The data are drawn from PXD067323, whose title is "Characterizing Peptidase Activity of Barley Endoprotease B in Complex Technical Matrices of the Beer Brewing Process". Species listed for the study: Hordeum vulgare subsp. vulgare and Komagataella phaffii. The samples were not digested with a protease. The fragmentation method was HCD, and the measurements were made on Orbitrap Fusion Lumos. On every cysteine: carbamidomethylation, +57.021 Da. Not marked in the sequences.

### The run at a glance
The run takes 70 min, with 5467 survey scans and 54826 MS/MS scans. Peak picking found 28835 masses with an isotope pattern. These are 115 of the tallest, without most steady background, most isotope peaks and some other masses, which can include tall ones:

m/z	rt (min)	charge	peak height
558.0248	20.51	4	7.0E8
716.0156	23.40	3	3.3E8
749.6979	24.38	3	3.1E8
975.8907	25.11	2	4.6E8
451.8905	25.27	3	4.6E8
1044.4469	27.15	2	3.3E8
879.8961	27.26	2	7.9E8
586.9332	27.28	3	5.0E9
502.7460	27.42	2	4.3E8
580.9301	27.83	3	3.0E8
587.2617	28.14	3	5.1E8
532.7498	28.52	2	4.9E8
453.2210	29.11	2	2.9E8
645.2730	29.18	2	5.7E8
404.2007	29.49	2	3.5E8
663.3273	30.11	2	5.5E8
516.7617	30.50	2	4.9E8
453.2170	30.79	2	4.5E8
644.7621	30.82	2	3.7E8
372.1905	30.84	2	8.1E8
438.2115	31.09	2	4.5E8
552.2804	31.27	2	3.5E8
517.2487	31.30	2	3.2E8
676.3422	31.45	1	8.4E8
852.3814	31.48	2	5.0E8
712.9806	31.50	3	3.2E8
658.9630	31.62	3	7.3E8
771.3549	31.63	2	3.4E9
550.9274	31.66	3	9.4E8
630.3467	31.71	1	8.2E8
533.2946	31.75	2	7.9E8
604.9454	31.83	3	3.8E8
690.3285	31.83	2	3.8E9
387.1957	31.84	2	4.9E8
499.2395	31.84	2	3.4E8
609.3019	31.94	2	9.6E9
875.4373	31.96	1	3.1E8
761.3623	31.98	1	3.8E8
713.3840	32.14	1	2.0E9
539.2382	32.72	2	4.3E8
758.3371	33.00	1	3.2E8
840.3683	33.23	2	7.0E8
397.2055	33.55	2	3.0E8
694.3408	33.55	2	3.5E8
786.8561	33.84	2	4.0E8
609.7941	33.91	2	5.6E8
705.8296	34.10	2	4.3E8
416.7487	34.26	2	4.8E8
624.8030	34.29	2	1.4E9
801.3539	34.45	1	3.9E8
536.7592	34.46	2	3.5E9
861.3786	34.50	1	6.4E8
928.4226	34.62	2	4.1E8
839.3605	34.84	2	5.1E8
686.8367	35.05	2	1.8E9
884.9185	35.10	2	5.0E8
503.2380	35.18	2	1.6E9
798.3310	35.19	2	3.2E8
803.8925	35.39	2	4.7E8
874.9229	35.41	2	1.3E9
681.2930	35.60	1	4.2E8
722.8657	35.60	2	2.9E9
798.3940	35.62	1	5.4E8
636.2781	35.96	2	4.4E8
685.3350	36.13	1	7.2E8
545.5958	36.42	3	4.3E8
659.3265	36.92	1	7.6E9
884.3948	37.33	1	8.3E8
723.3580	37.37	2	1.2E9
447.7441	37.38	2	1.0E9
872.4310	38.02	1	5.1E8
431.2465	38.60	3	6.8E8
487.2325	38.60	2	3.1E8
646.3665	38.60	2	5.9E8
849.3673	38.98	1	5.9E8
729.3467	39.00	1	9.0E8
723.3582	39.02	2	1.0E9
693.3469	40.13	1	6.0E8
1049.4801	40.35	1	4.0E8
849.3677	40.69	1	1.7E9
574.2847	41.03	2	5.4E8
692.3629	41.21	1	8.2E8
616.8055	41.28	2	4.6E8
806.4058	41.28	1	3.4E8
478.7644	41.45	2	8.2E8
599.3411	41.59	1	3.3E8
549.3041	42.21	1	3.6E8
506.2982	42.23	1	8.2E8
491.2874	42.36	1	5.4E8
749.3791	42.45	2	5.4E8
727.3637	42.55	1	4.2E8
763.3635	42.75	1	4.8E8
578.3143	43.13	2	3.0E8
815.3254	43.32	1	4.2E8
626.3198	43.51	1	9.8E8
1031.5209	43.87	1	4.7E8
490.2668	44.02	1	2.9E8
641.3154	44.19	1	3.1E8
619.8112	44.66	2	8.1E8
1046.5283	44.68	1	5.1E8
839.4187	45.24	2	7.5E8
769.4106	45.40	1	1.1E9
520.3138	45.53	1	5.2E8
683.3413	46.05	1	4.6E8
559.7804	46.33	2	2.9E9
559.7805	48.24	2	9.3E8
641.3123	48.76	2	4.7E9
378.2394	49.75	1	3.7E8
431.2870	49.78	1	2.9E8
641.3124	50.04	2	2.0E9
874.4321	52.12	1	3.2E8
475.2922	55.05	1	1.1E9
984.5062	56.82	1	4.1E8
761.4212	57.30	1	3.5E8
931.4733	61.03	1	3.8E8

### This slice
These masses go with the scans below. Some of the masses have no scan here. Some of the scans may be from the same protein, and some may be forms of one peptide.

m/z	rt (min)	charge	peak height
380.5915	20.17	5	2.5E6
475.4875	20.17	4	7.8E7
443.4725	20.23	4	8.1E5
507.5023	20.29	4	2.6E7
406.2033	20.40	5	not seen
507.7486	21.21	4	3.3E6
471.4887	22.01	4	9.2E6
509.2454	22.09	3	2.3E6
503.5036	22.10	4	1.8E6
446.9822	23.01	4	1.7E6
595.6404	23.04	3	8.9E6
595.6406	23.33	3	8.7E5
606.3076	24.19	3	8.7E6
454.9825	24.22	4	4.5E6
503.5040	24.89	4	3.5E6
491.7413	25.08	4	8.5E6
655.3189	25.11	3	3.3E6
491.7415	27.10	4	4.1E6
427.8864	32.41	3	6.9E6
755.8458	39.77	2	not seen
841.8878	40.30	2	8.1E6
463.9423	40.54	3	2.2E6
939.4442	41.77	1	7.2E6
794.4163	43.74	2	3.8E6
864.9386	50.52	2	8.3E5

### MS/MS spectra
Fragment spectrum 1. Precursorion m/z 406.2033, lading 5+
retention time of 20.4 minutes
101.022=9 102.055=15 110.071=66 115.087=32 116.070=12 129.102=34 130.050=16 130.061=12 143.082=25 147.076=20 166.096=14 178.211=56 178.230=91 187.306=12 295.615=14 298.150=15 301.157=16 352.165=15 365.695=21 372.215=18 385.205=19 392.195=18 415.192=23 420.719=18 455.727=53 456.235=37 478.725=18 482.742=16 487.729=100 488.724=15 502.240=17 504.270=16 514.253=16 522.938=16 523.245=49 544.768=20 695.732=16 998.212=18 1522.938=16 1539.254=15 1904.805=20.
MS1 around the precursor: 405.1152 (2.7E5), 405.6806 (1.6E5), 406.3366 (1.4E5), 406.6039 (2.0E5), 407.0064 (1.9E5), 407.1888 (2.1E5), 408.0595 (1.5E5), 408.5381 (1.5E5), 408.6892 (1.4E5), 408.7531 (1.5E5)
Annotated peaks:
- y1 +Q, 147.076
- y4 +KTQ, 504.270
- y7(2+) +AGH, 385.205
- y8(2+) +A, 420.719
- y9(2+) +A, 456.235
- b8(2+), 487.729
- b9(2+) +A, 523.245
- y1-NH3, 130.050
- y10-H2O(2+), 482.742
- b8-H2O(2+), 478.725
- a1, 102.055
- Imm-H, 110.071
Candidate peptides:
1) EARQRM(+15.99)ADAAAAAGHKTQQ, probability 0.90
Source protein: Oleosin (LOC123447301, A0A8I6XLI2, Hordeum vulgare)

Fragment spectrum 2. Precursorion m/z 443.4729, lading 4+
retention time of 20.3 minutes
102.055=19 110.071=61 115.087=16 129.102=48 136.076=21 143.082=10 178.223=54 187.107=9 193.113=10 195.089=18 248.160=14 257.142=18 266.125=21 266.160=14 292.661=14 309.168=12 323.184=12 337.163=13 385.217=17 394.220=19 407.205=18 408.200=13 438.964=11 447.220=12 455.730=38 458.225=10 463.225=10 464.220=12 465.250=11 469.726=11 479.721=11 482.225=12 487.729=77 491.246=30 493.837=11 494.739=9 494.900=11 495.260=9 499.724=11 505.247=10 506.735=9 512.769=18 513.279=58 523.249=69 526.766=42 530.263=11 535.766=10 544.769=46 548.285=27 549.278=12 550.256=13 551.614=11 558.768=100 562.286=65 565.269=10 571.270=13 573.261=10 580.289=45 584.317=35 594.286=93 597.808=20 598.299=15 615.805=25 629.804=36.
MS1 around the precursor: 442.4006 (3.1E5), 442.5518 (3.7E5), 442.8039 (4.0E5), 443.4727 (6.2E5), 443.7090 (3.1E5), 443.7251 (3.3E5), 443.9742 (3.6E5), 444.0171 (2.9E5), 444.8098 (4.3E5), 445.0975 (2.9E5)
Compared with scan 1, this peptide measures about 256.12 Da lighter. Shared peaks include that scan's b8(2+) and b9(2+). Moved by the same mass, divided by the ion's charge: that scan's y4 to 248.160 (y2 here), y7(2+) to 257.142 (y5(2+) here), y8(2+) to 292.661 (y6(2+) here).
Annotated peaks:
- y2 +KT, 248.160
- y3 +H, 385.217
- y3(2+), 193.113
- y5 +AG, 513.279
- y5(2+), 257.142
- y6 +A, 584.317
- y6(2+), 292.661
- b8(2+), 487.729
- b9(2+) +A, 523.249
- b10(2+) +A, 558.768
- b11(2+) +A, 594.286
- b12(2+) +A, 629.804
- y5-H2O, 495.260
- b10-NH3(2+), 550.256
- a1, 102.055
- parent-H2O(4+), 438.964
- AA-CO internal, 115.087
- AA internal, 143.082
- GH internal, 195.089
- AGH internal, 266.125
- HK internal, 266.160
- GHK internal, 323.184
- AAGH internal, 337.163
- AGHK internal, 394.220
- Imm-H, 110.071
Candidate peptides:
1) EARQRM(+15.99)ADAAAAAGHKT, probability 0.90
Source protein: Oleosin (LOC123447301, A0A8I6XLI2, Hordeum vulgare)

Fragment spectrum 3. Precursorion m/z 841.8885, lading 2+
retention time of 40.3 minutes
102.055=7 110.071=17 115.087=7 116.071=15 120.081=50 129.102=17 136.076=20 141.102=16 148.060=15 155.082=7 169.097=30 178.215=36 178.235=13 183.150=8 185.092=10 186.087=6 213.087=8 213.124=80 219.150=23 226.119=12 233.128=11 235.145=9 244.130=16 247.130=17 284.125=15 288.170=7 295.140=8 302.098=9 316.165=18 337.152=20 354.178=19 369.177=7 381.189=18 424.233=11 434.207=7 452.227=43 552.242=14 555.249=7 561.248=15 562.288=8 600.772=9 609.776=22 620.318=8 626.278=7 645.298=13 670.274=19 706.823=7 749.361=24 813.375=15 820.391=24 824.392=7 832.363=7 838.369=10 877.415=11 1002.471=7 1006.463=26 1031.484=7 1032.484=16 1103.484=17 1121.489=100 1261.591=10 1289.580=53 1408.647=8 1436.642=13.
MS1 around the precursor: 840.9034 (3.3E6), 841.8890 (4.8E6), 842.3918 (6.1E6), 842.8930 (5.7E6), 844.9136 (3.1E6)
Annotated peaks:
- y1 +E, 148.060
- y2 +V, 247.130
- y5 +PAF, 562.288
- b3 +ATA, 244.130
- b4 +H, 381.189
- b5 +A, 452.227
- b7 +PA, 620.318
- b8 +E, 749.361
- b9 +A, 820.391
- b10 +G, 877.415
- b11 +E, 1006.463
- b12 +D, 1121.489
- b12(2+), 561.248
- b13(2+) +P, 609.776
- b14 +A, 1289.580
- b14(2+), 645.298
- b15 +F, 1436.642
- b2-H2O, 155.082
- b3-H2O, 226.119
- b12-H2O, 1103.484
- b12-H2O(2+), 552.242
- b13-H2O(2+), 600.772
- a5, 424.233
- a14, 1261.591
- a15, 1408.647
- AP-CO internal, 141.102
- AP internal, 169.097
- DP-CO internal, 185.092
- DP internal, 213.087
- DPA internal, 284.125
- GED internal, 302.098
- PAF internal, 316.165
- APAE internal, 369.177
- Imm-E, 102.055
- Imm-H, 110.071
- Imm-F, 120.081
Candidate peptides:
1) ATAHAPAEAGEDPAFVE, probability 0.99
Source protein: ATP synthase subunit delta', mitochondrial (A0A8I7B5T8, Hordeum vulgare)

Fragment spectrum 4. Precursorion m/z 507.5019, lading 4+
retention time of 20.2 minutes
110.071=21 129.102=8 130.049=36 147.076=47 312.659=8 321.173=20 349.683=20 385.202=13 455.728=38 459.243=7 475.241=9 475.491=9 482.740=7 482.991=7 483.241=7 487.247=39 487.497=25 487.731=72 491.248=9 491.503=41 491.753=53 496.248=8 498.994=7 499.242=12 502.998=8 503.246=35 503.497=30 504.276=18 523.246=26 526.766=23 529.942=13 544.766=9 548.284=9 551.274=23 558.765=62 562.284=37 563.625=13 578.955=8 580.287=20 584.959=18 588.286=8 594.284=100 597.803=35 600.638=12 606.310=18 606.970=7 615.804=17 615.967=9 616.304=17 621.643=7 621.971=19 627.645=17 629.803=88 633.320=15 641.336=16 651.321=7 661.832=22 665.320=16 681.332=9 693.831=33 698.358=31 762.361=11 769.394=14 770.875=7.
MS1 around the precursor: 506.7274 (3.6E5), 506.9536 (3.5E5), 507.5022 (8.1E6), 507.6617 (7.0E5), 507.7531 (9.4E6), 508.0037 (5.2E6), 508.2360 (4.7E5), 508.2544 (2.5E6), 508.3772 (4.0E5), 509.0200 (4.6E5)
Same neutral mass as scan 1, in a different charge state and at about the same time. Shared peaks include that scan's b8(2+), b9(2+), y1, y4 and y7(2+).
Annotated peaks:
- y1 +Q, 147.076
- y4 +KTQ, 504.276
- y6 +GH, 698.358
- y6(2+), 349.683
- y7 +A, 769.394
- y7(2+), 385.202
- y10(2+) +AAA, 491.753
- y18(3+), 633.320
- y18(4+), 475.241
- b8(2+), 487.731
- b9(2+) +A, 523.246
- b10(2+) +A, 558.765
- b11(2+) +A, 594.284
- b12(2+) +A, 629.803
- b13(2+) +A, 665.320
- b14(2+) +G, 693.831
- b15(2+) +H, 762.361
- b16(3+) +K, 551.274
- b17(3+) +T, 584.959
- b18(3+) +Q, 627.645
- y1-NH3, 130.049
- y4-NH3, 487.247
- y6-NH3, 681.332
- y10-NH3(2+), 483.241
- parent-CH4SO(4+), 491.503
- parent-H2O(4+), 502.998
- parent-NH3(4+), 503.246
- Imm-H, 110.071
- y18(4+) M+1, 475.491
- parent-NH3(4+) M+1, 503.497
Candidate peptides:
1) EARQRM(+15.99)ADAAAAAGHKTQQ, probability 0.99
Source protein: Oleosin (LOC123447301, A0A8I6XLI2, Hordeum vulgare)

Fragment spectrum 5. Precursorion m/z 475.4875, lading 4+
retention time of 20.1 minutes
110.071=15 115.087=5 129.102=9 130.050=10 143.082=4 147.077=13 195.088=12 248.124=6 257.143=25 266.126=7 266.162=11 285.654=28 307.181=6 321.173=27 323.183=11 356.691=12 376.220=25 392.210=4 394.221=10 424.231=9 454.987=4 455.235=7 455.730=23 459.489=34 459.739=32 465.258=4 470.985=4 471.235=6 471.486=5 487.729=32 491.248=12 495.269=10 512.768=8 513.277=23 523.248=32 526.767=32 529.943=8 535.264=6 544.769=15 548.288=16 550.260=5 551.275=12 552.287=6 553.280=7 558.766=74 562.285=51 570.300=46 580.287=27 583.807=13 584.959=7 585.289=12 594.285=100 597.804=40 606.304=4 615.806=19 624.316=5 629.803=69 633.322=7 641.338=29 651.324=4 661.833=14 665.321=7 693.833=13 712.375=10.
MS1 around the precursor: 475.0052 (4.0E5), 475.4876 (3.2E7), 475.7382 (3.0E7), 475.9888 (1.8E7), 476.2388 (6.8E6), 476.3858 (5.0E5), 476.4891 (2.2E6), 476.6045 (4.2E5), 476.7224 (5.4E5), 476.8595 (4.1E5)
Relative to scan 4, the neutral mass is about 128.06 Da lighter. Shared peaks include that scan's b10(2+), b11(2+), b12(2+), b13(2+), b14(2+), b16(3+), b17(3+) and y1. Moved by the same mass, divided by the ion's charge: that scan's y4 to 376.220 (y3 here), y6 to 570.300 (y5 here), y6(2+) to 285.654 (y5(2+) here).
Annotated peaks:
- y1 +Q, 147.077
- y2 +T, 248.124
- y3 +K, 376.220
- y4 +H, 513.277
- y4(2+), 257.143
- y5 +G, 570.300
- y5(2+), 285.654
- y7 +AA, 712.375
- y7(2+), 356.691
- y8(2+) +A, 392.210
- b8(2+), 487.729
- b9(2+) +A, 523.248
- b10(2+) +A, 558.766
- b11(2+) +A, 594.285
- b12(2+) +A, 629.803
- b13(2+) +A, 665.321
- b14(2+) +G, 693.833
- b16(3+) +HK, 551.275
- b17(3+) +T, 584.959
- y1-NH3, 130.050
- y4-H2O, 495.269
- y5-H2O, 552.287
- y5-NH3, 553.280
- parent-CH4SO(4+), 459.489
- parent-H2O(4+), 470.985
- parent-NH3(4+), 471.235
- AA-CO internal, 115.087
- AA internal, 143.082
- GH internal, 195.088
- AGH internal, 266.126
- HK internal, 266.162
- GHK internal, 323.183
- AGHK internal, 394.221
- GHKT internal, 424.231
- Imm-H, 110.071
- parent-CH4SO(4+) M+1, 459.739
- parent-NH3(4+) M+1, 471.486
- b17(3+) M+1, 585.289
Candidate peptides:
1) EARQRM(+15.99)ADAAAAAGHKTQ, probability 0.98
Source protein: Oleosin (LOC123447301, A0A8I6XLI2, Hordeum vulgare)

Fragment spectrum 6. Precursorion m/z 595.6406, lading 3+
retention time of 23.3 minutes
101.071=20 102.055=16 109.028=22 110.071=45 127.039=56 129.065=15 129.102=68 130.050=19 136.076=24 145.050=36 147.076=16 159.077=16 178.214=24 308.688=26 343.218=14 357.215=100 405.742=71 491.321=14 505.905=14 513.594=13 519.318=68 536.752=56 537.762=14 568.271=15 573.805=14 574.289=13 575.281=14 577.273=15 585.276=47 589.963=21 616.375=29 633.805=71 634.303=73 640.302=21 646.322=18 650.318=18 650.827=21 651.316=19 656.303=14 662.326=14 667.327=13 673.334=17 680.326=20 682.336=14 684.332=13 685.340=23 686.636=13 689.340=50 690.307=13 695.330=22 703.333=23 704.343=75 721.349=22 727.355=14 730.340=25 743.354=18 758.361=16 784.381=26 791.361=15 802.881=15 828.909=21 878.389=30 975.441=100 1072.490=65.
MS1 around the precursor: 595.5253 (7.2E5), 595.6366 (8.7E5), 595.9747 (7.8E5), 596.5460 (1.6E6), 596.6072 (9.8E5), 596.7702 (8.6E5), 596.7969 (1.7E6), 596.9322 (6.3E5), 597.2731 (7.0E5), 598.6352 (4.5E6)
Annotated peaks:
- y6, 690.307
- y7 +T, 791.361
- y8 +S, 878.389
- y9 +P, 975.441
- y10 +P, 1072.490
- y10(2+), 536.752
- y11(2+) +P, 585.276
- y12(2+) +P, 633.805
- y15(2+) +PRH, 828.909
- b4, 519.318
- b5 +P, 616.375
- b5(2+), 308.688
- b6(2+) +P, 357.215
- b7(2+) +P, 405.742
- a4, 491.321
- parent-NH3(3+), 589.963
- TG internal, 159.077
- Imm-H, 110.071
- y12(2+) M+1, 634.303
Candidate peptides:
1) KPRHPPPPSTGDRDLD, probability 0.99
Source protein: Predicted protein (F2DGG4, Hordeum vulgare)

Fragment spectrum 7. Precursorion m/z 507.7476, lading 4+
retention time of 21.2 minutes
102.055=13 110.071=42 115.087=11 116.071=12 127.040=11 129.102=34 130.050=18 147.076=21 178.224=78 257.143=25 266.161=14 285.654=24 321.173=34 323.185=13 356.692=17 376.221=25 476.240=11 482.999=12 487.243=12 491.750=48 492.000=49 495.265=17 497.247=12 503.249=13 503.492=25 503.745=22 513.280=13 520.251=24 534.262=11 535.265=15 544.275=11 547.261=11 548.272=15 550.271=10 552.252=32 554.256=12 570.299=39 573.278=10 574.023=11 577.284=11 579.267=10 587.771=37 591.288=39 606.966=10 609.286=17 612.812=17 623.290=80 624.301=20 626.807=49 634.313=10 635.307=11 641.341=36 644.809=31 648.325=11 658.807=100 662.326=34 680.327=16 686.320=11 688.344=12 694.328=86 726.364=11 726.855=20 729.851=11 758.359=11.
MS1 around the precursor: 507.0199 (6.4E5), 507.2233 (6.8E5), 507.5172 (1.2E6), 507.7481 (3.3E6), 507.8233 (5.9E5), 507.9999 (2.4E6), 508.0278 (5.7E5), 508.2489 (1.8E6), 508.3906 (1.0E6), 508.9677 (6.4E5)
Relative to scan 5, this peptide measures about 129.04 Da heavier. The peaks in common include that scan's y1, y3, y4, y4(2+), y5, y5(2+) and y7(2+). Shifted by that mass, divided by the ion's charge: scan 5's b8(2+) to 552.252 (b9(2+) here), b9(2+) to 587.771 (b10(2+) here), b10(2+) to 623.290 (b11(2+) here), b11(2+) to 658.807 (b12(2+) here), b12(2+) to 694.328 (b13(2+) here).
Annotated peaks:
- y1 +Q, 147.076
- y3 +KT, 376.221
- y4 +H, 513.280
- y4(2+), 257.143
- y5 +G, 570.299
- y5(2+), 285.654
- y6 +A, 641.341
- y6(2+), 321.173
- y7(2+) +A, 356.692
- b9(2+), 552.252
- b10(2+) +A, 587.771
- b11(2+) +A, 623.290
- b12(2+) +A, 658.807
- b13(2+) +A, 694.328
- b14(2+) +A, 729.851
- b15(2+) +G, 758.359
- y1-NH3, 130.050
- y4-H2O, 495.265
- a1, 102.055
- parent-CH4SO(4+), 491.750
- parent-H2O(4+), 503.249
- parent-NH3(4+), 503.492
- HK internal, 266.161
- GHK internal, 323.185
- Imm-H, 110.071
- parent-CH4SO(4+) M+1, 492.000
- parent-NH3(4+) M+1, 503.745
Candidate peptides:
1) EEARQRM(+15.99)ADAAAAAGHKTQ, probability 0.99
Source protein: Oleosin (LOC123447301, A0A8I6XLI2, Hordeum vulgare)

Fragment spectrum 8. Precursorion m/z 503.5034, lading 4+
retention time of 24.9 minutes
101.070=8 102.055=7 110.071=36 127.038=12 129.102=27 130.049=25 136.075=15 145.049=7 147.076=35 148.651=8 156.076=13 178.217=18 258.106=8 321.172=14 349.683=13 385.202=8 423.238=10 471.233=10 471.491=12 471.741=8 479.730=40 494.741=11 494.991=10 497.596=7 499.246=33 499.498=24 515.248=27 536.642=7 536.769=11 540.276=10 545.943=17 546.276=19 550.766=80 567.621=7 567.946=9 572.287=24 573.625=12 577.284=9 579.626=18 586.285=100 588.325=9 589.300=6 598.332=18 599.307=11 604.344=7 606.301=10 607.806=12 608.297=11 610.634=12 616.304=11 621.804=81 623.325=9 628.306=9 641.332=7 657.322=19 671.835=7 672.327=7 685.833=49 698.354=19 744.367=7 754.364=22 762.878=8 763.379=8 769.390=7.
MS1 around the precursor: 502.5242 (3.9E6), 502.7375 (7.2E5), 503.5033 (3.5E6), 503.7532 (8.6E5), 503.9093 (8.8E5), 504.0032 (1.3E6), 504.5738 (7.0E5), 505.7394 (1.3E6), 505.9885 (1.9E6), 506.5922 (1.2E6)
Against scan 4, this peptide measures about 15.99 Da lighter. The peaks in common include scan 4's y1, y6, y6(2+), y7 and y7(2+). Moved by the same mass, divided by the ion's charge: scan 4's b8(2+) to 479.730, b9(2+) to 515.248, b10(2+) to 550.766, b11(2+) to 586.285, b12(2+) to 621.804.
Annotated peaks:
- y1 +Q, 147.076
- y5, 641.332
- y6 +G, 698.354
- y6(2+), 349.683
- y7 +A, 769.390
- y7(2+), 385.202
- b8(2+), 479.730
- b9(2+) +A, 515.248
- b10(2+) +A, 550.766
- b11(2+) +A, 586.285
- b12(2+) +A, 621.804
- b13(2+) +A, 657.322
- b14(2+) +G, 685.833
- b15(2+) +H, 754.364
- b16(3+) +K, 545.943
- b17(3+) +T, 579.626
- y1-NH3, 130.049
- y2-NH3, 258.106
- y5-H2O, 623.325
- b11-H2O(2+), 577.284
- a1, 102.055
- parent-NH3(4+), 499.246
- Imm-Q, 101.070
- Imm-H, 110.071
- parent-NH3(4+) M+1, 499.498
- b16(3+) M+1, 546.276
Candidate peptides:
1) EARQRMADAAAAAGHKTQQ, probability 0.98
Source protein: Oleosin (LOC123447301, A0A8I6XLI2, Hordeum vulgare)

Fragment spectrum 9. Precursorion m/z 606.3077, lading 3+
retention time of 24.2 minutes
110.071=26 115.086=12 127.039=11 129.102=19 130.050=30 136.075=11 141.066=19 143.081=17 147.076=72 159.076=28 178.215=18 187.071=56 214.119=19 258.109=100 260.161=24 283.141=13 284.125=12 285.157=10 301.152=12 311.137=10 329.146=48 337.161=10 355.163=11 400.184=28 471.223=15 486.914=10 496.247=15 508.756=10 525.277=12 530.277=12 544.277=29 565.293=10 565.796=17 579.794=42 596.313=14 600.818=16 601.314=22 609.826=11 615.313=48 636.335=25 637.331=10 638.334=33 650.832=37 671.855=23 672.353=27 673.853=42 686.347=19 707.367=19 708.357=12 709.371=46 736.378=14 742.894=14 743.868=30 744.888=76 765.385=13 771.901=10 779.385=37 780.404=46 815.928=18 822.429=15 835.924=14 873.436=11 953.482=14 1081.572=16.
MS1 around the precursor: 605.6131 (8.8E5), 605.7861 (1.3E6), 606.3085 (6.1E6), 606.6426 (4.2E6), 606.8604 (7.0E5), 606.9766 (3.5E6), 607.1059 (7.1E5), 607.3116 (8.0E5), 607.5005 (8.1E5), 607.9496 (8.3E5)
Annotated peaks:
- y1 +Q, 147.076
- y2 +I, 260.161
- y5 +GHA, 525.277
- y6 +A, 596.313
- y9 +TQQ, 953.482
- y10 +K, 1081.572
- y11(2+) +H, 609.826
- y12(2+) +G, 638.334
- y13(2+) +A, 673.853
- y14(2+) +A, 709.371
- y15(2+) +A, 744.888
- y16(2+) +A, 780.404
- y17(2+) +A, 815.928
- y18(2+) +D, 873.436
- b2 +AD, 187.071
- b3 +A, 258.109
- b4 +A, 329.146
- b5 +A, 400.184
- b6 +A, 471.223
- b16(2+), 743.868
- b17(2+) +A, 779.385
- b18(2+) +I, 835.924
- y1-NH3, 130.050
- y11-H2O(2+), 600.818
- y11-NH3(2+), 601.314
- y15-NH3(2+), 736.378
- y16-NH3(2+), 771.901
- b4-H2O, 311.137
- a2, 159.076
- a4, 301.152
- AA-CO internal, 115.086
- AA internal, 143.081
- AAA internal, 214.119
- AAAA internal, 285.157
- AAGH internal, 337.161
- Imm-H, 110.071
Candidate peptides:
1) ADAAAAAGHKTQQAGHAIQ, probability 0.99
Source protein: Oleosin (LOC123447301, A0A8I6XLI2, Hordeum vulgare)

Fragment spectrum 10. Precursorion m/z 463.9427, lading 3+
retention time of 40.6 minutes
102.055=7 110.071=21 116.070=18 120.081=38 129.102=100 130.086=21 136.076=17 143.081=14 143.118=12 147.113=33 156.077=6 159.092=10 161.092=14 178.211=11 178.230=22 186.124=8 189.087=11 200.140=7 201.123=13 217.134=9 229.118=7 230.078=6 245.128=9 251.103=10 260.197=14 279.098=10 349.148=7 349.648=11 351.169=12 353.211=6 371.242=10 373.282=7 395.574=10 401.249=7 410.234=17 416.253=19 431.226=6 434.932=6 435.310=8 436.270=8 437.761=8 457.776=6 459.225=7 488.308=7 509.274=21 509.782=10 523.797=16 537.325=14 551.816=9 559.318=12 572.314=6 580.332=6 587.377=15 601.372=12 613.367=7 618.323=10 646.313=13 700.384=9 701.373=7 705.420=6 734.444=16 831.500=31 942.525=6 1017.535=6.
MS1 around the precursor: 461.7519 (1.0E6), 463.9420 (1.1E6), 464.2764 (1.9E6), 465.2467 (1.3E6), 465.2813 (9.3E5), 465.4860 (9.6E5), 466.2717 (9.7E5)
Annotated peaks:
- y1 +K, 147.113
- y2 +L, 260.197
- y3 +I, 373.282
- y4 +D, 488.308
- y5 +V, 587.377
- y6 +F, 734.444
- y7 +P, 831.500
- y7(2+), 416.253
- y10(2+) +GGK, 537.325
- y11(2+) +K, 601.372
- y11(3+), 401.249
- y12(3+) +T, 434.932
- b2 +ST, 189.087
- b3(2+) +K, 159.092
- b5 +GG, 431.226
- b6 +K, 559.318
- b10, 1017.535
- b10(2+), 509.274
- y1-H2O, 129.102
- y1-NH3, 130.086
- a2, 161.092
- KGGK internal, 371.242
- PFVD internal, 459.225
- Imm-F, 120.081
Candidate peptides:
1) STKGGKPFVDILK, probability 0.99
Source protein: Fructose-bisphosphate aldolase (LOC123445016, A0A8I6XBW8, Hordeum vulgare)

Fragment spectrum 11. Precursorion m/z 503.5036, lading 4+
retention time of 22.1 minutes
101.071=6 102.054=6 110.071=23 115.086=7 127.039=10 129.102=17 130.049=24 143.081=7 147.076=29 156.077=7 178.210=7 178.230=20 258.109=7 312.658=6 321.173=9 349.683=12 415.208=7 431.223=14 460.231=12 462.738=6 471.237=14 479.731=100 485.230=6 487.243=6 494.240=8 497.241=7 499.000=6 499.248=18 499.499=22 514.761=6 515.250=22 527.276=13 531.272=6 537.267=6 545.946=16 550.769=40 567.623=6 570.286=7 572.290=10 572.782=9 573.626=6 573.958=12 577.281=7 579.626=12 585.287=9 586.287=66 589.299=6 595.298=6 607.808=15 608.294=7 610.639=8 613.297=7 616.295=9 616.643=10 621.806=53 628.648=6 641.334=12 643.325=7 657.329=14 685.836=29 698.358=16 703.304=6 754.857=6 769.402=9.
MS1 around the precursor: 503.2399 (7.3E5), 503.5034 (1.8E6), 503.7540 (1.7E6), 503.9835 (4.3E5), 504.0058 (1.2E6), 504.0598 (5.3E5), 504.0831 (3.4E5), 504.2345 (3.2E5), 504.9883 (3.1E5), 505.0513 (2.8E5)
Same precursor as scan 8, but 3 min earlier. The peaks in common include scan 8's b14(2+), b16(3+), b17(3+), y1, y5, y6, y6(2+) and y7.
Annotated peaks:
- y1 +Q, 147.076
- y5, 641.334
- y6 +G, 698.358
- y6(2+), 349.683
- y7 +A, 769.402
- y11(2+), 527.276
- b5(2+), 321.173
- b8(2+) +MAD, 479.731
- b9(2+) +A, 515.250
- b10(2+) +A, 550.769
- b11(2+) +A, 586.287
- b12(2+) +A, 621.806
- b13(2+) +A, 657.329
- b14(2+) +G, 685.836
- b16(3+) +HK, 545.946
- b17(3+) +T, 579.626
- y1-NH3, 130.049
- y2-NH3, 258.109
- y4-NH3, 487.243
- y5-NH3(2+), 312.658
- b11-H2O(2+), 577.281
- b12-NH3(2+), 613.297
- a1, 102.054
- parent-H2O(4+), 499.000
- parent-NH3(4+), 499.248
- AA-CO internal, 115.086
- AA internal, 143.081
- Imm-Q, 101.071
- Imm-H, 110.071
- parent-NH3(4+) M+1, 499.499
Candidate peptides:
1) EARQRMADAAAAAGHKTQQ, probability 0.98
Source protein: Oleosin (LOC123447301, A0A8I6XLI2, Hordeum vulgare)

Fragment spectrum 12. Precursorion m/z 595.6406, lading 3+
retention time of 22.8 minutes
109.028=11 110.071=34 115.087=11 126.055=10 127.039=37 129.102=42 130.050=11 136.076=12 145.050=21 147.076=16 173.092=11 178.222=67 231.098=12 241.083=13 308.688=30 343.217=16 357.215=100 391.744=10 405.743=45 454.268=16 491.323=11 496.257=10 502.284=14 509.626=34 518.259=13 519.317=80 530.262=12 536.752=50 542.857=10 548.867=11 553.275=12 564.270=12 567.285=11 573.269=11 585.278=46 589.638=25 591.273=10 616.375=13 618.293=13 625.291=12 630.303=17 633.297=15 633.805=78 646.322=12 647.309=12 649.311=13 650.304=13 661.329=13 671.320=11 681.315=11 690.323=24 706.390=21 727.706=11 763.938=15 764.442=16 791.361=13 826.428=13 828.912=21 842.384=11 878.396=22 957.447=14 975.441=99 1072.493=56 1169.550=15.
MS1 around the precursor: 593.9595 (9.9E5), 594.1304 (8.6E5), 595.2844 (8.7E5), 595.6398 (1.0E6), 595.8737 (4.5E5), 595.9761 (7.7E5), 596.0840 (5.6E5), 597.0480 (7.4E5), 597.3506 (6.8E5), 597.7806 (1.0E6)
The same precursor as scan 6. Shared peaks include scan 6's y7, y8, y9, y10, y10(2+), y11(2+), y12(2+) and y15(2+).
Annotated peaks:
- y4, 518.259
- y7 +TGD, 791.361
- y8 +S, 878.396
- y9 +P, 975.441
- y10 +P, 1072.493
- y10(2+), 536.752
- y11 +P, 1169.550
- y11(2+), 585.278
- y12(2+) +P, 633.805
- y15(2+) +PRH, 828.912
- b4, 519.317
- b5 +P, 616.375
- b5(2+), 308.688
- b6(2+) +P, 357.215
- b7(2+) +P, 405.743
- b8(2+) +P, 454.268
- y12-NH3(2+), 625.291
- a4, 491.323
- parent-H2O(3+), 589.638
- Imm-H, 110.071
Candidate peptides:
1) KPRHPPPPSTGDRDLD, probability 0.99
Source protein: Predicted protein (F2DGG4, Hordeum vulgare)

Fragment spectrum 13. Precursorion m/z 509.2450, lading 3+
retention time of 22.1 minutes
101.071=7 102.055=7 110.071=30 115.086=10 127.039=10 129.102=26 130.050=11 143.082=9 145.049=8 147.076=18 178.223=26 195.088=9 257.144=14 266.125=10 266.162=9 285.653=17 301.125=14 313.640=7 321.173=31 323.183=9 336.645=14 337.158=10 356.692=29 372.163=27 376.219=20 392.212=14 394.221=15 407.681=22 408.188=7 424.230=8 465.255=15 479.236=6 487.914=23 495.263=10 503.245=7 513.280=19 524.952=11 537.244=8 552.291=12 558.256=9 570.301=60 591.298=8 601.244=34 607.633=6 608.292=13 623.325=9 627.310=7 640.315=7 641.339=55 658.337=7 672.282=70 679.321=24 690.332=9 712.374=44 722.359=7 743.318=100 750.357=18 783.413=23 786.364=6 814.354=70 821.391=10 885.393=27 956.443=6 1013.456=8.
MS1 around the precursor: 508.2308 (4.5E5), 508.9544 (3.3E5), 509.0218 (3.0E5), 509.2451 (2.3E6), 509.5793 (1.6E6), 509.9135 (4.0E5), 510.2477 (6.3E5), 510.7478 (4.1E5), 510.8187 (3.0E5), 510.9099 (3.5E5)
Against scan 5, this peptide measures about 373.21 Da lighter. Shared peaks include that scan's y3, y4, y4(2+), y5, y5(2+), y7, y7(2+) and y8(2+). Shifted by that mass, divided by the ion's charge: that scan's b8(2+) to 301.125 (b5(2+) here), b9(2+) to 336.645 (b6(2+) here), b10(2+) to 372.163 (b7(2+) here), b11(2+) to 407.681 (b8(2+) here).
Annotated peaks:
- y1 +Q, 147.076
- y3 +KT, 376.219
- y4 +H, 513.280
- y4(2+), 257.144
- y5 +G, 570.301
- y5(2+), 285.653
- y6 +A, 641.339
- y6(2+), 321.173
- y7 +A, 712.374
- y7(2+), 356.692
- y8 +A, 783.413
- y8(2+), 392.212
- b5, 601.244
- b5(2+), 301.125
- b6 +A, 672.282
- b6(2+), 336.645
- b7 +A, 743.318
- b7(2+), 372.163
- b8 +A, 814.354
- b8(2+), 407.681
- b9 +A, 885.393
- b10 +A, 956.443
- b11 +G, 1013.456
- b14(2+) +HKT, 690.332
- y1-NH3, 130.050
- y4-H2O, 495.263
- y5-H2O, 552.291
- y6-H2O, 623.325
- b5-CH4SO, 537.244
- b7-CH4SO, 679.321
- b8-CH4SO, 750.357
- b9-CH4SO, 821.391
- a8, 786.364
- parent-CH4SO(3+), 487.914
- parent-H2O(3+), 503.245
- AA-CO internal, 115.086
- AA internal, 143.082
- GH internal, 195.088
- AGH internal, 266.125
- HK internal, 266.162
- GHK internal, 323.183
- AGHK internal, 394.221
- GHKT internal, 424.230
- Imm-Q, 101.071
- Imm-H, 110.071
Candidate peptides:
1) (-17.03)-QRM(+15.99)ADAAAAAGHKTQ, probability 0.99
Source protein: Oleosin (LOC123447301, A0A8I6XLI2, Hordeum vulgare)

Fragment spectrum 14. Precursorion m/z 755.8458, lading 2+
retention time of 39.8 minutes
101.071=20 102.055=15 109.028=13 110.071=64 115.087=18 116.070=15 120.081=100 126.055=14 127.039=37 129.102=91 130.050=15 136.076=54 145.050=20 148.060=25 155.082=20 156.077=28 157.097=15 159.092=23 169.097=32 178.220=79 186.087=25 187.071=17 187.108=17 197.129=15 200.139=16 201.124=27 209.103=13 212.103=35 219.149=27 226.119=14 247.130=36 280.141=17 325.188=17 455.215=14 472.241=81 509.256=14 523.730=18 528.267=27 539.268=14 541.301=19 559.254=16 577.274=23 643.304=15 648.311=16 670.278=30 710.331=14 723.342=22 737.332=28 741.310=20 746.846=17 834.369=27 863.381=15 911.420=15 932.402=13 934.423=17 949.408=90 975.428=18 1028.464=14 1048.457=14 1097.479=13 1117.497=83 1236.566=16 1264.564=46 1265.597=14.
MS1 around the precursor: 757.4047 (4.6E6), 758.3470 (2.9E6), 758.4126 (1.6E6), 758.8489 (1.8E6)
Relative to scan 3, the neutral mass is about 172.09 Da lighter. Recurring here: scan 3's y1 and y2. Shifted by that mass: that scan's b4 to 209.103 (b2 here), b5 to 280.141 (b3 here), b8 to 577.274 (b6 here), b9 to 648.311 (b7 here), b11 to 834.369 (b9 here).
Annotated peaks:
- y1 +E, 148.060
- y2 +V, 247.130
- y8, 863.381
- y9 +A, 934.423
- b2 +AH, 209.103
- b3 +A, 280.141
- b6 +PAE, 577.274
- b7 +A, 648.311
- b9 +GE, 834.369
- b10 +D, 949.408
- b11(2+) +P, 523.730
- b12 +A, 1117.497
- b12(2+), 559.254
- b13 +F, 1264.564
- y1-H2O, 130.050
- a13, 1236.566
- parent-H2O(2+), 746.846
- Imm-E, 102.055
- Imm-H, 110.071
- Imm-F, 120.081
Candidate peptides:
1) AHAPAEAGEDPAFVE, probability 0.99
Source protein: ATP synthase subunit delta', mitochondrial (A0A8I7B5T8, Hordeum vulgare)

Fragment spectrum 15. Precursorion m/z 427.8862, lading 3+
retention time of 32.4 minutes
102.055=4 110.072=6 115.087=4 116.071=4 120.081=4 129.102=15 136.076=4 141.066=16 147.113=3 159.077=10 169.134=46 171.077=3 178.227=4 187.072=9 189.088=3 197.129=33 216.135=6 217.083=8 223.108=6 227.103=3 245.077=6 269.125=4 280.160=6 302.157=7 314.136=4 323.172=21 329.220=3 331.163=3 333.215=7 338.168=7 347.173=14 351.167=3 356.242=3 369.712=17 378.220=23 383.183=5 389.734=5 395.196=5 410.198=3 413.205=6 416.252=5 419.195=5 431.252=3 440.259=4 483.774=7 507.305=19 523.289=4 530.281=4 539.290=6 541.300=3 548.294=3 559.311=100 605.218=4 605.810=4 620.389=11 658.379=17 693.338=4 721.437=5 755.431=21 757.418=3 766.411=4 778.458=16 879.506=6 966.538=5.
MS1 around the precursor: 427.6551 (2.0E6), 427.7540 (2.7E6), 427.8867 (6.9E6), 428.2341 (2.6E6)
Annotated peaks:
- y4, 507.305
- y5 +I, 620.389
- y6 +T, 721.437
- y7 +G, 778.458
- y7(2+), 389.734
- y8 +T, 879.506
- y8(2+), 440.259
- y9 +S, 966.538
- y9(2+), 483.774
- y10(2+) +E, 548.294
- y11(2+) +D, 605.810
- b2 +AD, 187.072
- y8-H2O(2+), 431.252
- y10-H2O(2+), 539.290
- a2, 159.077
- Imm-E, 102.055
- Imm-F, 120.081
Candidate peptides:
1) ADESTGTIGKRF, probability 0.99
Source protein: Fructose-bisphosphate aldolase (LOC123445016, A0A8I6XBW8, Hordeum vulgare)

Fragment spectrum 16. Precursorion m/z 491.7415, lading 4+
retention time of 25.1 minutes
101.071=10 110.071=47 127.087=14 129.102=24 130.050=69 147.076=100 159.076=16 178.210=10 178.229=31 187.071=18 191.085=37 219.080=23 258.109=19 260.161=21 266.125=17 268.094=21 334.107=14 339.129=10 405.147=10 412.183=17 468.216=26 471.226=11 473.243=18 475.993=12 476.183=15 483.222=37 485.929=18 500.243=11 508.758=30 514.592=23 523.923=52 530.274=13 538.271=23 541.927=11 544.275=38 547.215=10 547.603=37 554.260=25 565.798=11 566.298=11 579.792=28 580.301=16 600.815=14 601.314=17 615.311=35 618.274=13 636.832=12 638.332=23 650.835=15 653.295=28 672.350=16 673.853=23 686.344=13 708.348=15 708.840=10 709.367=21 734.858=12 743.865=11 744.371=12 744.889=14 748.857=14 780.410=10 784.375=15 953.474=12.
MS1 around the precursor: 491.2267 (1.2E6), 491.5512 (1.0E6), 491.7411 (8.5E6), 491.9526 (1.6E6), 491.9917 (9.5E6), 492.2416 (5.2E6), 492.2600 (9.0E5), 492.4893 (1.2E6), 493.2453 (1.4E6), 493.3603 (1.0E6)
Compared with scan 9, the neutral mass is about 147.04 Da heavier. Shared peaks include scan 9's y1, y2, y9, y12(2+), y13(2+), y14(2+), y15(2+) and y16(2+). Shifted by that mass: scan 9's b2 to 334.107 (b3 here), b3 to 405.147 (b4 here), b4 to 476.183 (b5 here), b5 to 547.215 (b6 here).
Annotated peaks:
- y1 +Q, 147.076
- y2 +I, 260.161
- y9, 953.474
- y12(2+) +GHK, 638.332
- y13(2+) +A, 673.853
- y14(2+) +A, 709.367
- y14(3+), 473.243
- y15(2+) +A, 744.889
- y16(2+) +A, 780.410
- y17(3+) +A, 544.275
- b2 +M(+15.99)A, 219.080
- b3 +D, 334.107
- b4 +A, 405.147
- b5 +A, 476.183
- b6 +A, 547.215
- b16(2+), 748.857
- y1-NH3, 130.050
- y11-H2O(2+), 600.815
- y11-NH3(2+), 601.314
- b5-CH4SO, 412.183
- b6-CH4SO, 483.222
- b7-CH4SO, 554.260
- a2, 191.085
- AD-CO internal, 159.076
- AD internal, 187.071
- ADA internal, 258.109
- AGH internal, 266.125
- Imm-Q, 101.071
- Imm-H, 110.071
Candidate peptides:
1) M(+15.99)ADAAAAAGHKTQQAGHAIQ, probability 0.99
Source protein: Oleosin (LOC123447301, A0A8I6XLI2, Hordeum vulgare)

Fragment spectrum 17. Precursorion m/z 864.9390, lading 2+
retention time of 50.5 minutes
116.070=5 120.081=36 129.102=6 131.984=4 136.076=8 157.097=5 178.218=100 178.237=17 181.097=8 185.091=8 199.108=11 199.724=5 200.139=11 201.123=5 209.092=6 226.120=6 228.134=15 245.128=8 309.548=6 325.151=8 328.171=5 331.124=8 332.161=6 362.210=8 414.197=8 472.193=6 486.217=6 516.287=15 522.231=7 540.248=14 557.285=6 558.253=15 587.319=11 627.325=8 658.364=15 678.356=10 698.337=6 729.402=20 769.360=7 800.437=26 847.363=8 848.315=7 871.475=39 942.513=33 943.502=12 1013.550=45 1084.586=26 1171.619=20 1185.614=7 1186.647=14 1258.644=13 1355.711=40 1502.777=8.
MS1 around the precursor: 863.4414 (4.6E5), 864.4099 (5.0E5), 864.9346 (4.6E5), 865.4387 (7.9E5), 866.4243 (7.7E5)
Annotated peaks:
- y6, 516.287
- y8 +AA, 658.364
- y9 +A, 729.402
- y10 +A, 800.437
- y11 +A, 871.475
- y12 +A, 942.513
- y13 +A, 1013.550
- y14 +A, 1084.586
- y15 +S, 1171.619
- y16 +S, 1258.644
- y17 +P, 1355.711
- y17(2+), 678.356
- y18 +F, 1502.777
- b5, 558.253
- b2-H2O, 209.092
- b5-H2O, 540.248
- a2, 199.108
- PS-CO internal, 157.097
- PS internal, 185.091
- PF internal, 245.128
- GGGR internal, 328.171
- FPS internal, 332.161
- PSSAA internal, 414.197
- Imm-F, 120.081
Candidate peptides:
1) EPFPSSAAAAAAAAGGGGRL, probability 0.99
Source protein: PB1 domain-containing protein (LOC123442587, A0A8I7B903, Hordeum vulgare)

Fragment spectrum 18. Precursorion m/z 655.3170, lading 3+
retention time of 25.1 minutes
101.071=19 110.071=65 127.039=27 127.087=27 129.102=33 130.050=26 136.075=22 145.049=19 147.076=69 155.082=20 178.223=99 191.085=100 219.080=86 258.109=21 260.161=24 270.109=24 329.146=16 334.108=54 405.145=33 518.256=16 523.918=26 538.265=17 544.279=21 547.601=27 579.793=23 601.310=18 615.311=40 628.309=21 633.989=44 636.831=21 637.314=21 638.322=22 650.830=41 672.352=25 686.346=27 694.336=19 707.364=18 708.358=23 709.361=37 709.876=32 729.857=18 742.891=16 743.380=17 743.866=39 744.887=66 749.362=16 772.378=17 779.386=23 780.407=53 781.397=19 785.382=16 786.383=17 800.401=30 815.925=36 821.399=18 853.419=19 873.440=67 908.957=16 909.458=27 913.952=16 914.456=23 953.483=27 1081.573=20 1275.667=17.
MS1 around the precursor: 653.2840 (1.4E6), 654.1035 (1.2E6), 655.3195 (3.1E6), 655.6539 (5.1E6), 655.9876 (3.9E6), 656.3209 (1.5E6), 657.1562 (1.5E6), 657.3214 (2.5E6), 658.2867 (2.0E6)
The same neutral mass as scan 16, in a different charge state and at about the same time. Recurring here: that scan's b3, b4, y1, y2, y9, y14(2+), y15(2+) and y16(2+).
Annotated peaks:
- y1 +Q, 147.076
- y2 +I, 260.161
- y9, 953.483
- y10 +K, 1081.573
- y12 +GH, 1275.667
- y14(2+) +AA, 709.361
- y15(2+) +A, 744.887
- y16(2+) +A, 780.407
- y17(2+) +A, 815.925
- y18(2+) +D, 873.440
- y19(2+) +A, 908.957
- b2 +M(+15.99)A, 219.080
- b3 +D, 334.108
- b4 +A, 405.145
- y1-NH3, 130.050
- y11-NH3(2+), 601.310
- b2-CH4SO, 155.082
- b3-CH4SO, 270.109
- a2, 191.085
- parent-CH4SO(3+), 633.989
- ADA internal, 258.109
- ADAA internal, 329.146
- Imm-Q, 101.071
- Imm-H, 110.071
- y19(2+) M+1, 909.458
Candidate peptides:
1) M(+15.99)ADAAAAAGHKTQQAGHAIQ, probability 0.99
Source protein: Oleosin (LOC123447301, A0A8I6XLI2, Hordeum vulgare)

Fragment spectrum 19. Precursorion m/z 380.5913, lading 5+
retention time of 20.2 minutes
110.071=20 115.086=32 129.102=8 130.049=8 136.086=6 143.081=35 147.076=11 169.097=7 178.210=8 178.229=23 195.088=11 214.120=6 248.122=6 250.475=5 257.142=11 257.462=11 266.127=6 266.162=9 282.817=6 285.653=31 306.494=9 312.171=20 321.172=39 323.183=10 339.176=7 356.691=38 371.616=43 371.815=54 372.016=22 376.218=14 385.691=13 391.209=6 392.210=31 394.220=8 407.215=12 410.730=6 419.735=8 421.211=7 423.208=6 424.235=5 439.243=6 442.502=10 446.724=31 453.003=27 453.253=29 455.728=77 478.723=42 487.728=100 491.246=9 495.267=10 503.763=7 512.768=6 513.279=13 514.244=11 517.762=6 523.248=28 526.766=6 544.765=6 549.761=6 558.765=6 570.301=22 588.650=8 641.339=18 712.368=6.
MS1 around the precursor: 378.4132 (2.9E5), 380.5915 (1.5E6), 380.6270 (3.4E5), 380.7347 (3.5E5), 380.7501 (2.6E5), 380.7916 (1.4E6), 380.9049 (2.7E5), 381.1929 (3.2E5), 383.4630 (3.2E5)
Same neutral mass as scan 5, at another charge and at about the same time. Recurring here: that scan's y3, y4, y4(2+), y5, y5(2+), y7, y7(2+) and y8(2+).
Annotated peaks:
- y1 +Q, 147.076
- y2 +T, 248.122
- y3 +K, 376.218
- y4 +H, 513.279
- y4(2+), 257.142
- y5 +G, 570.301
- y5(2+), 285.653
- y7 +AA, 712.368
- y7(2+), 356.691
- y8(2+) +A, 392.210
- b5, 641.339
- b5(2+), 321.172
- b8(2+) +M(+15.99)AD, 487.728
- b9(2+) +A, 523.248
- b10(2+) +A, 558.765
- y1-NH3, 130.049
- y4-H2O, 495.267
- b3-H2O, 339.176
- b5-H2O(2+), 312.171
- b6-H2O(2+), 385.691
- b7-H2O(2+), 421.211
- b8-H2O(2+), 478.723
- b9-H2O(2+), 514.244
- b10-H2O(2+), 549.761
- AA-CO internal, 115.086
- AA internal, 143.081
- GH internal, 195.088
- AAA internal, 214.120
- AGH internal, 266.127
- HK internal, 266.162
- GHK internal, 323.183
- AGHK internal, 394.220
- Imm-H, 110.071
Candidate peptides:
1) EARQRM(+15.99)ADAAAAAGHKTQ, probability 0.99
Source protein: Oleosin (LOC123447301, A0A8I6XLI2, Hordeum vulgare)

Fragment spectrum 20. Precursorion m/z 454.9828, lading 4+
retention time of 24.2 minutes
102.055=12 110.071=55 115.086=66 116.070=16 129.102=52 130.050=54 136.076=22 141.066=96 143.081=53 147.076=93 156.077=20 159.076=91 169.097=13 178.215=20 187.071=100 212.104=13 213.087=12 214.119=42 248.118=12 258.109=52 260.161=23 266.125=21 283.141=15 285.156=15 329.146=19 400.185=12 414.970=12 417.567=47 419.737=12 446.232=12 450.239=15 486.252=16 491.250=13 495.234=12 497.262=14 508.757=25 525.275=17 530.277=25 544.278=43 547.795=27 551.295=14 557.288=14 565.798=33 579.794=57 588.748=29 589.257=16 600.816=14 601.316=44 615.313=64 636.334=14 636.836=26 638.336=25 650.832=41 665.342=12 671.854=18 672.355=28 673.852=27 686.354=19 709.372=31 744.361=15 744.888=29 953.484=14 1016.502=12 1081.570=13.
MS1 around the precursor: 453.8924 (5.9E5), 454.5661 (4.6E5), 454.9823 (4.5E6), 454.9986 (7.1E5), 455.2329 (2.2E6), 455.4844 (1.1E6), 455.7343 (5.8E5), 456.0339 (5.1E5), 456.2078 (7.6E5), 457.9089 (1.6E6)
Same neutral mass as scan 9, at another charge and at about the same time. Shared peaks include that scan's y2, y5, y9, y10, y12(2+), y13(2+), y14(2+) and y15(2+).
Annotated peaks:
- y1 +Q, 147.076
- y2 +I, 260.161
- y5 +GHA, 525.275
- y9, 953.484
- y10 +K, 1081.570
- y12(2+) +GH, 638.336
- y13(2+) +A, 673.852
- y14(2+) +A, 709.372
- y15(2+) +A, 744.888
- y17(3+) +AA, 544.278
- b2 +AD, 187.071
- b3 +A, 258.109
- b4 +A, 329.146
- b5 +A, 400.185
- y1-NH3, 130.050
- y11-H2O(2+), 600.816
- y11-NH3(2+), 601.316
- y13-NH3(2+), 665.342
- a2, 159.076
- AA-CO internal, 115.086
- AA internal, 143.081
- AAA internal, 214.119
- AGH internal, 266.125
- AAAA internal, 285.156
- Imm-H, 110.071
Candidate peptides:
1) ADAAAAAGHKTQQAGHAIQ, probability 0.99
Source protein: Oleosin (LOC123447301, A0A8I6XLI2, Hordeum vulgare)

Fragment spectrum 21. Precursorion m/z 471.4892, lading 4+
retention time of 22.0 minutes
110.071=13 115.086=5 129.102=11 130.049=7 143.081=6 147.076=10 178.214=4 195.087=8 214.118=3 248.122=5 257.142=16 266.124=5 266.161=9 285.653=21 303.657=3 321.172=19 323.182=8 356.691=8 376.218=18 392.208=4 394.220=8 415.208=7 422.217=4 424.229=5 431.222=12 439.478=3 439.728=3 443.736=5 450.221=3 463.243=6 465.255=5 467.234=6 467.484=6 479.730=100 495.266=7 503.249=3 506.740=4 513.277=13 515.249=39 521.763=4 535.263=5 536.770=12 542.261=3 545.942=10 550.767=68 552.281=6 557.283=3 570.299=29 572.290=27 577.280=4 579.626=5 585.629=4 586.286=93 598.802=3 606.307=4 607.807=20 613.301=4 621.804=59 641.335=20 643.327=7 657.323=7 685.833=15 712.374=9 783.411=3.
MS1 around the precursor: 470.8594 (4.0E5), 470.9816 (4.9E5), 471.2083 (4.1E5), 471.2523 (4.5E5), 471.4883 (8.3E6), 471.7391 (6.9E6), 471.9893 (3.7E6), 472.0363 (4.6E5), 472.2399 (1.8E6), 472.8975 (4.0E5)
Against scan 19, the neutral mass is about 15.99 Da lighter. The peaks in common include that scan's y3, y4, y4(2+), y5, y5(2+), y7, y7(2+) and y8(2+). Shifted by that mass, divided by the ion's charge: that scan's b8(2+) to 479.730, b9(2+) to 515.249, b10(2+) to 550.767.
Annotated peaks:
- y1 +Q, 147.076
- y2 +T, 248.122
- y3 +K, 376.218
- y4 +H, 513.277
- y4(2+), 257.142
- y5 +G, 570.299
- y5(2+), 285.653
- y7 +AA, 712.374
- y7(2+), 356.691
- y8 +A, 783.411
- y8(2+), 392.208
- y10(2+) +AA, 463.243
- b7(2+), 422.217
- b8(2+) +D, 479.730
- b9(2+) +A, 515.249
- b10(2+) +A, 550.767
- b11(2+) +A, 586.286
- b12(2+) +A, 621.804
- b13(2+) +A, 657.323
- b14(2+) +G, 685.833
- b15(3+) +H, 503.249
- b16(3+) +K, 545.942
- b17(3+) +T, 579.626
- y1-NH3, 130.049
- y4-H2O, 495.266
- b9-NH3(2+), 506.740
- b11-H2O(2+), 577.280
- parent-NH3(4+), 467.234
- AA-CO internal, 115.086
- AA internal, 143.081
- GH internal, 195.087
- AAA internal, 214.118
- AGH internal, 266.124
- HK internal, 266.161
- GHK internal, 323.182
- AGHK internal, 394.220
- GHKT internal, 424.229
- Imm-H, 110.071
- parent-NH3(4+) M+1, 467.484
Candidate peptides:
1) EARQRMADAAAAAGHKTQ, probability 0.98
Source protein: Oleosin (LOC123447301, A0A8I6XLI2, Hordeum vulgare)

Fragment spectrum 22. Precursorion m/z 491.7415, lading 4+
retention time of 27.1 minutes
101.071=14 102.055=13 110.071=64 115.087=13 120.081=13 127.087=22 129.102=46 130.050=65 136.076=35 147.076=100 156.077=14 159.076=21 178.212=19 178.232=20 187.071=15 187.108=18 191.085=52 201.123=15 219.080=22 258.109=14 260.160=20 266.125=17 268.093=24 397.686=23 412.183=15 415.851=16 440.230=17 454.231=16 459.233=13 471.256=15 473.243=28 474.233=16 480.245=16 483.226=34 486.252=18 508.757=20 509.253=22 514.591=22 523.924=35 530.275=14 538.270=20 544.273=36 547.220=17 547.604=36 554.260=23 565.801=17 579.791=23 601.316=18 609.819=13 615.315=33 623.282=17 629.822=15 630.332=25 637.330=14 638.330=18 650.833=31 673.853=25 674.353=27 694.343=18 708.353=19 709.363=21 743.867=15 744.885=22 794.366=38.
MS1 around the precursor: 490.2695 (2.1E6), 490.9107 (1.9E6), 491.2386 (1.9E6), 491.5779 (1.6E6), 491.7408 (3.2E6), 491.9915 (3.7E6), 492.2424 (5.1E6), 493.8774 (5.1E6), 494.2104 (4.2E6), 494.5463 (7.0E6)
Same precursor as scan 16, but 2 min later. Shared peaks include that scan's b6, y1, y2, y12(2+), y13(2+), y14(2+), y14(3+) and y15(2+).
Annotated peaks:
- y1 +Q, 147.076
- y2 +I, 260.160
- y11(2+), 609.819
- y12(2+) +G, 638.330
- y13(2+) +A, 673.853
- y14(2+) +A, 709.363
- y14(3+), 473.243
- y15(2+) +A, 744.885
- b2 +M(+15.99)A, 219.080
- b6, 547.220
- y1-NH3, 130.050
- y12-NH3(2+), 629.822
- b5-CH4SO, 412.183
- b7-CH4SO, 554.260
- a2, 191.085
- ADA internal, 258.109
- AGH internal, 266.125
- Imm-Q, 101.071
- Imm-H, 110.071
- y13(2+) M+1, 674.353
Candidate peptides:
1) M(+15.99)ADAAAAAGHKTQQAGHAIQ, probability 0.90
Source protein: Oleosin (LOC123447301, A0A8I6XLI2, Hordeum vulgare)

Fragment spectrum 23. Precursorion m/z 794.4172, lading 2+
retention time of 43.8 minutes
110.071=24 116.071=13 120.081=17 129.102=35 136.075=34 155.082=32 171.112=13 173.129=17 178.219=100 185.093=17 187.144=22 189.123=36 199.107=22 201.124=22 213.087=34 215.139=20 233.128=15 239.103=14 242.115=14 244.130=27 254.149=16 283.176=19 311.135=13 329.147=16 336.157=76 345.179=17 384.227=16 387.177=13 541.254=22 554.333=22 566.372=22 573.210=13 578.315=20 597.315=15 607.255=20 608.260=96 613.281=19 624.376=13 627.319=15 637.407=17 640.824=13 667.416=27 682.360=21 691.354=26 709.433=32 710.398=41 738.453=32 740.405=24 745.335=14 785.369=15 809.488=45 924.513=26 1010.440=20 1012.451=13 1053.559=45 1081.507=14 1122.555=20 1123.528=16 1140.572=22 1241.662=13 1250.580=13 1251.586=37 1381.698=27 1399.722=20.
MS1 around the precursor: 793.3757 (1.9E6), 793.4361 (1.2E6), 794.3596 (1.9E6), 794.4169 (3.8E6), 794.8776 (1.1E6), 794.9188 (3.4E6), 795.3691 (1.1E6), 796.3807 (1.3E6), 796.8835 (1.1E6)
Annotated peaks:
- y2 +IG, 189.123
- b2 +TP, 199.107
- b4 +GK, 384.227
- b6 +GI, 554.333
- b7 +L, 667.416
- b8 +A, 738.453
- b9 +A, 809.488
- b10 +D, 924.513
- b11 +E, 1053.559
- b12 +S, 1140.572
- b13 +T, 1241.662
- b15 +GT, 1399.722
- b14-H2O(2+), 640.824
- b15-H2O, 1381.698
- b15-H2O(2+), 691.354
- a2, 171.112
- PGK internal, 283.176
- PGKGIL internal, 566.372
Candidate peptides:
1) TPGKGILAADESTGTIG, probability 0.99
Source protein: Fructose-bisphosphate aldolase (LOC123445016, A0A8I6XBW8, Hordeum vulgare)

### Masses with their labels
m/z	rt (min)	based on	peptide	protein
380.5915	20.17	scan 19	EARQRM(+15.99)ADAAAAAGHKTQ	Oleosin (A0A8I6XLI2)
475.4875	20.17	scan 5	EARQRM(+15.99)ADAAAAAGHKTQ	Oleosin (A0A8I6XLI2)
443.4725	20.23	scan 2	EARQRM(+15.99)ADAAAAAGHKT	Oleosin (A0A8I6XLI2)
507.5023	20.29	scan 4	EARQRM(+15.99)ADAAAAAGHKTQQ	Oleosin (A0A8I6XLI2)
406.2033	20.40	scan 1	EARQRM(+15.99)ADAAAAAGHKTQQ	Oleosin (A0A8I6XLI2)
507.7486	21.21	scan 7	EEARQRM(+15.99)ADAAAAAGHKTQ	Oleosin (A0A8I6XLI2)
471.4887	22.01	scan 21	EARQRMADAAAAAGHKTQ	Oleosin (A0A8I6XLI2)
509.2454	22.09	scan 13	(-17.03)-QRM(+15.99)ADAAAAAGHKTQ	Oleosin (A0A8I6XLI2)
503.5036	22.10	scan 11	EARQRMADAAAAAGHKTQQ	Oleosin (A0A8I6XLI2)
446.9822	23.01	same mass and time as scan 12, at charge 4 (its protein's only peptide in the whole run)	KPRHPPPPSTGDRDLD	Predicted protein (F2DGG4) (rests on one peptide)
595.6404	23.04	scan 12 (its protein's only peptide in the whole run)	KPRHPPPPSTGDRDLD	Predicted protein (F2DGG4) (rests on one peptide)
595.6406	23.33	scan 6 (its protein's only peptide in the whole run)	KPRHPPPPSTGDRDLD	Predicted protein (F2DGG4) (rests on one peptide)
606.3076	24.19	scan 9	ADAAAAAGHKTQQAGHAIQ	Oleosin (A0A8I6XLI2)
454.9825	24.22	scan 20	ADAAAAAGHKTQQAGHAIQ	Oleosin (A0A8I6XLI2)
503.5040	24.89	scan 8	EARQRMADAAAAAGHKTQQ	Oleosin (A0A8I6XLI2)
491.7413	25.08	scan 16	M(+15.99)ADAAAAAGHKTQQAGHAIQ	Oleosin (A0A8I6XLI2)
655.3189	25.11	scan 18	M(+15.99)ADAAAAAGHKTQQAGHAIQ	Oleosin (A0A8I6XLI2)
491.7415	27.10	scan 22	M(+15.99)ADAAAAAGHKTQQAGHAIQ	Oleosin (A0A8I6XLI2)
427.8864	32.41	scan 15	ADESTGTIGKRF	Fructose-bisphosphate aldolase (A0A8I6XBW8)
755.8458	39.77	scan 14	AHAPAEAGEDPAFVE	ATP synthase subunit delta', mitochondrial (A0A8I7B5T8)
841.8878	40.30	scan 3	ATAHAPAEAGEDPAFVE	ATP synthase subunit delta', mitochondrial (A0A8I7B5T8)
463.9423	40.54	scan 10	STKGGKPFVDILK	Fructose-bisphosphate aldolase (A0A8I6XBW8)
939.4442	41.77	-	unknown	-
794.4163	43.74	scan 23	TPGKGILAADESTGTIG	Fructose-bisphosphate aldolase (A0A8I6XBW8)
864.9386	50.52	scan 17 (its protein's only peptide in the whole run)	EPFPSSAAAAAAAAGGGGRL	PB1 domain-containing protein (A0A8I7B903) (rests on one peptide)

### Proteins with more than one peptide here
- Scans 1, 2, 4, 5, 7, 8, 9, 11, 13, 16, 18, 19, 20, 21 and 22: 7 peptides of Oleosin (LOC123447301, A0A8I6XLI2, Hordeum vulgare). These scans cover residues 198-223 of its 247 residues.
- Scans 3 and 14: 2 peptides of ATP synthase subunit delta', mitochondrial (A0A8I7B5T8, Hordeum vulgare). These scans cover residues 92-108 of its 271 residues.
- Scans 10, 15 and 23: 3 peptides of Fructose-bisphosphate aldolase (LOC123445016, A0A8I6XBW8, Hordeum vulgare). These scans cover residues 95-114 and 156-168 of its 432 residues.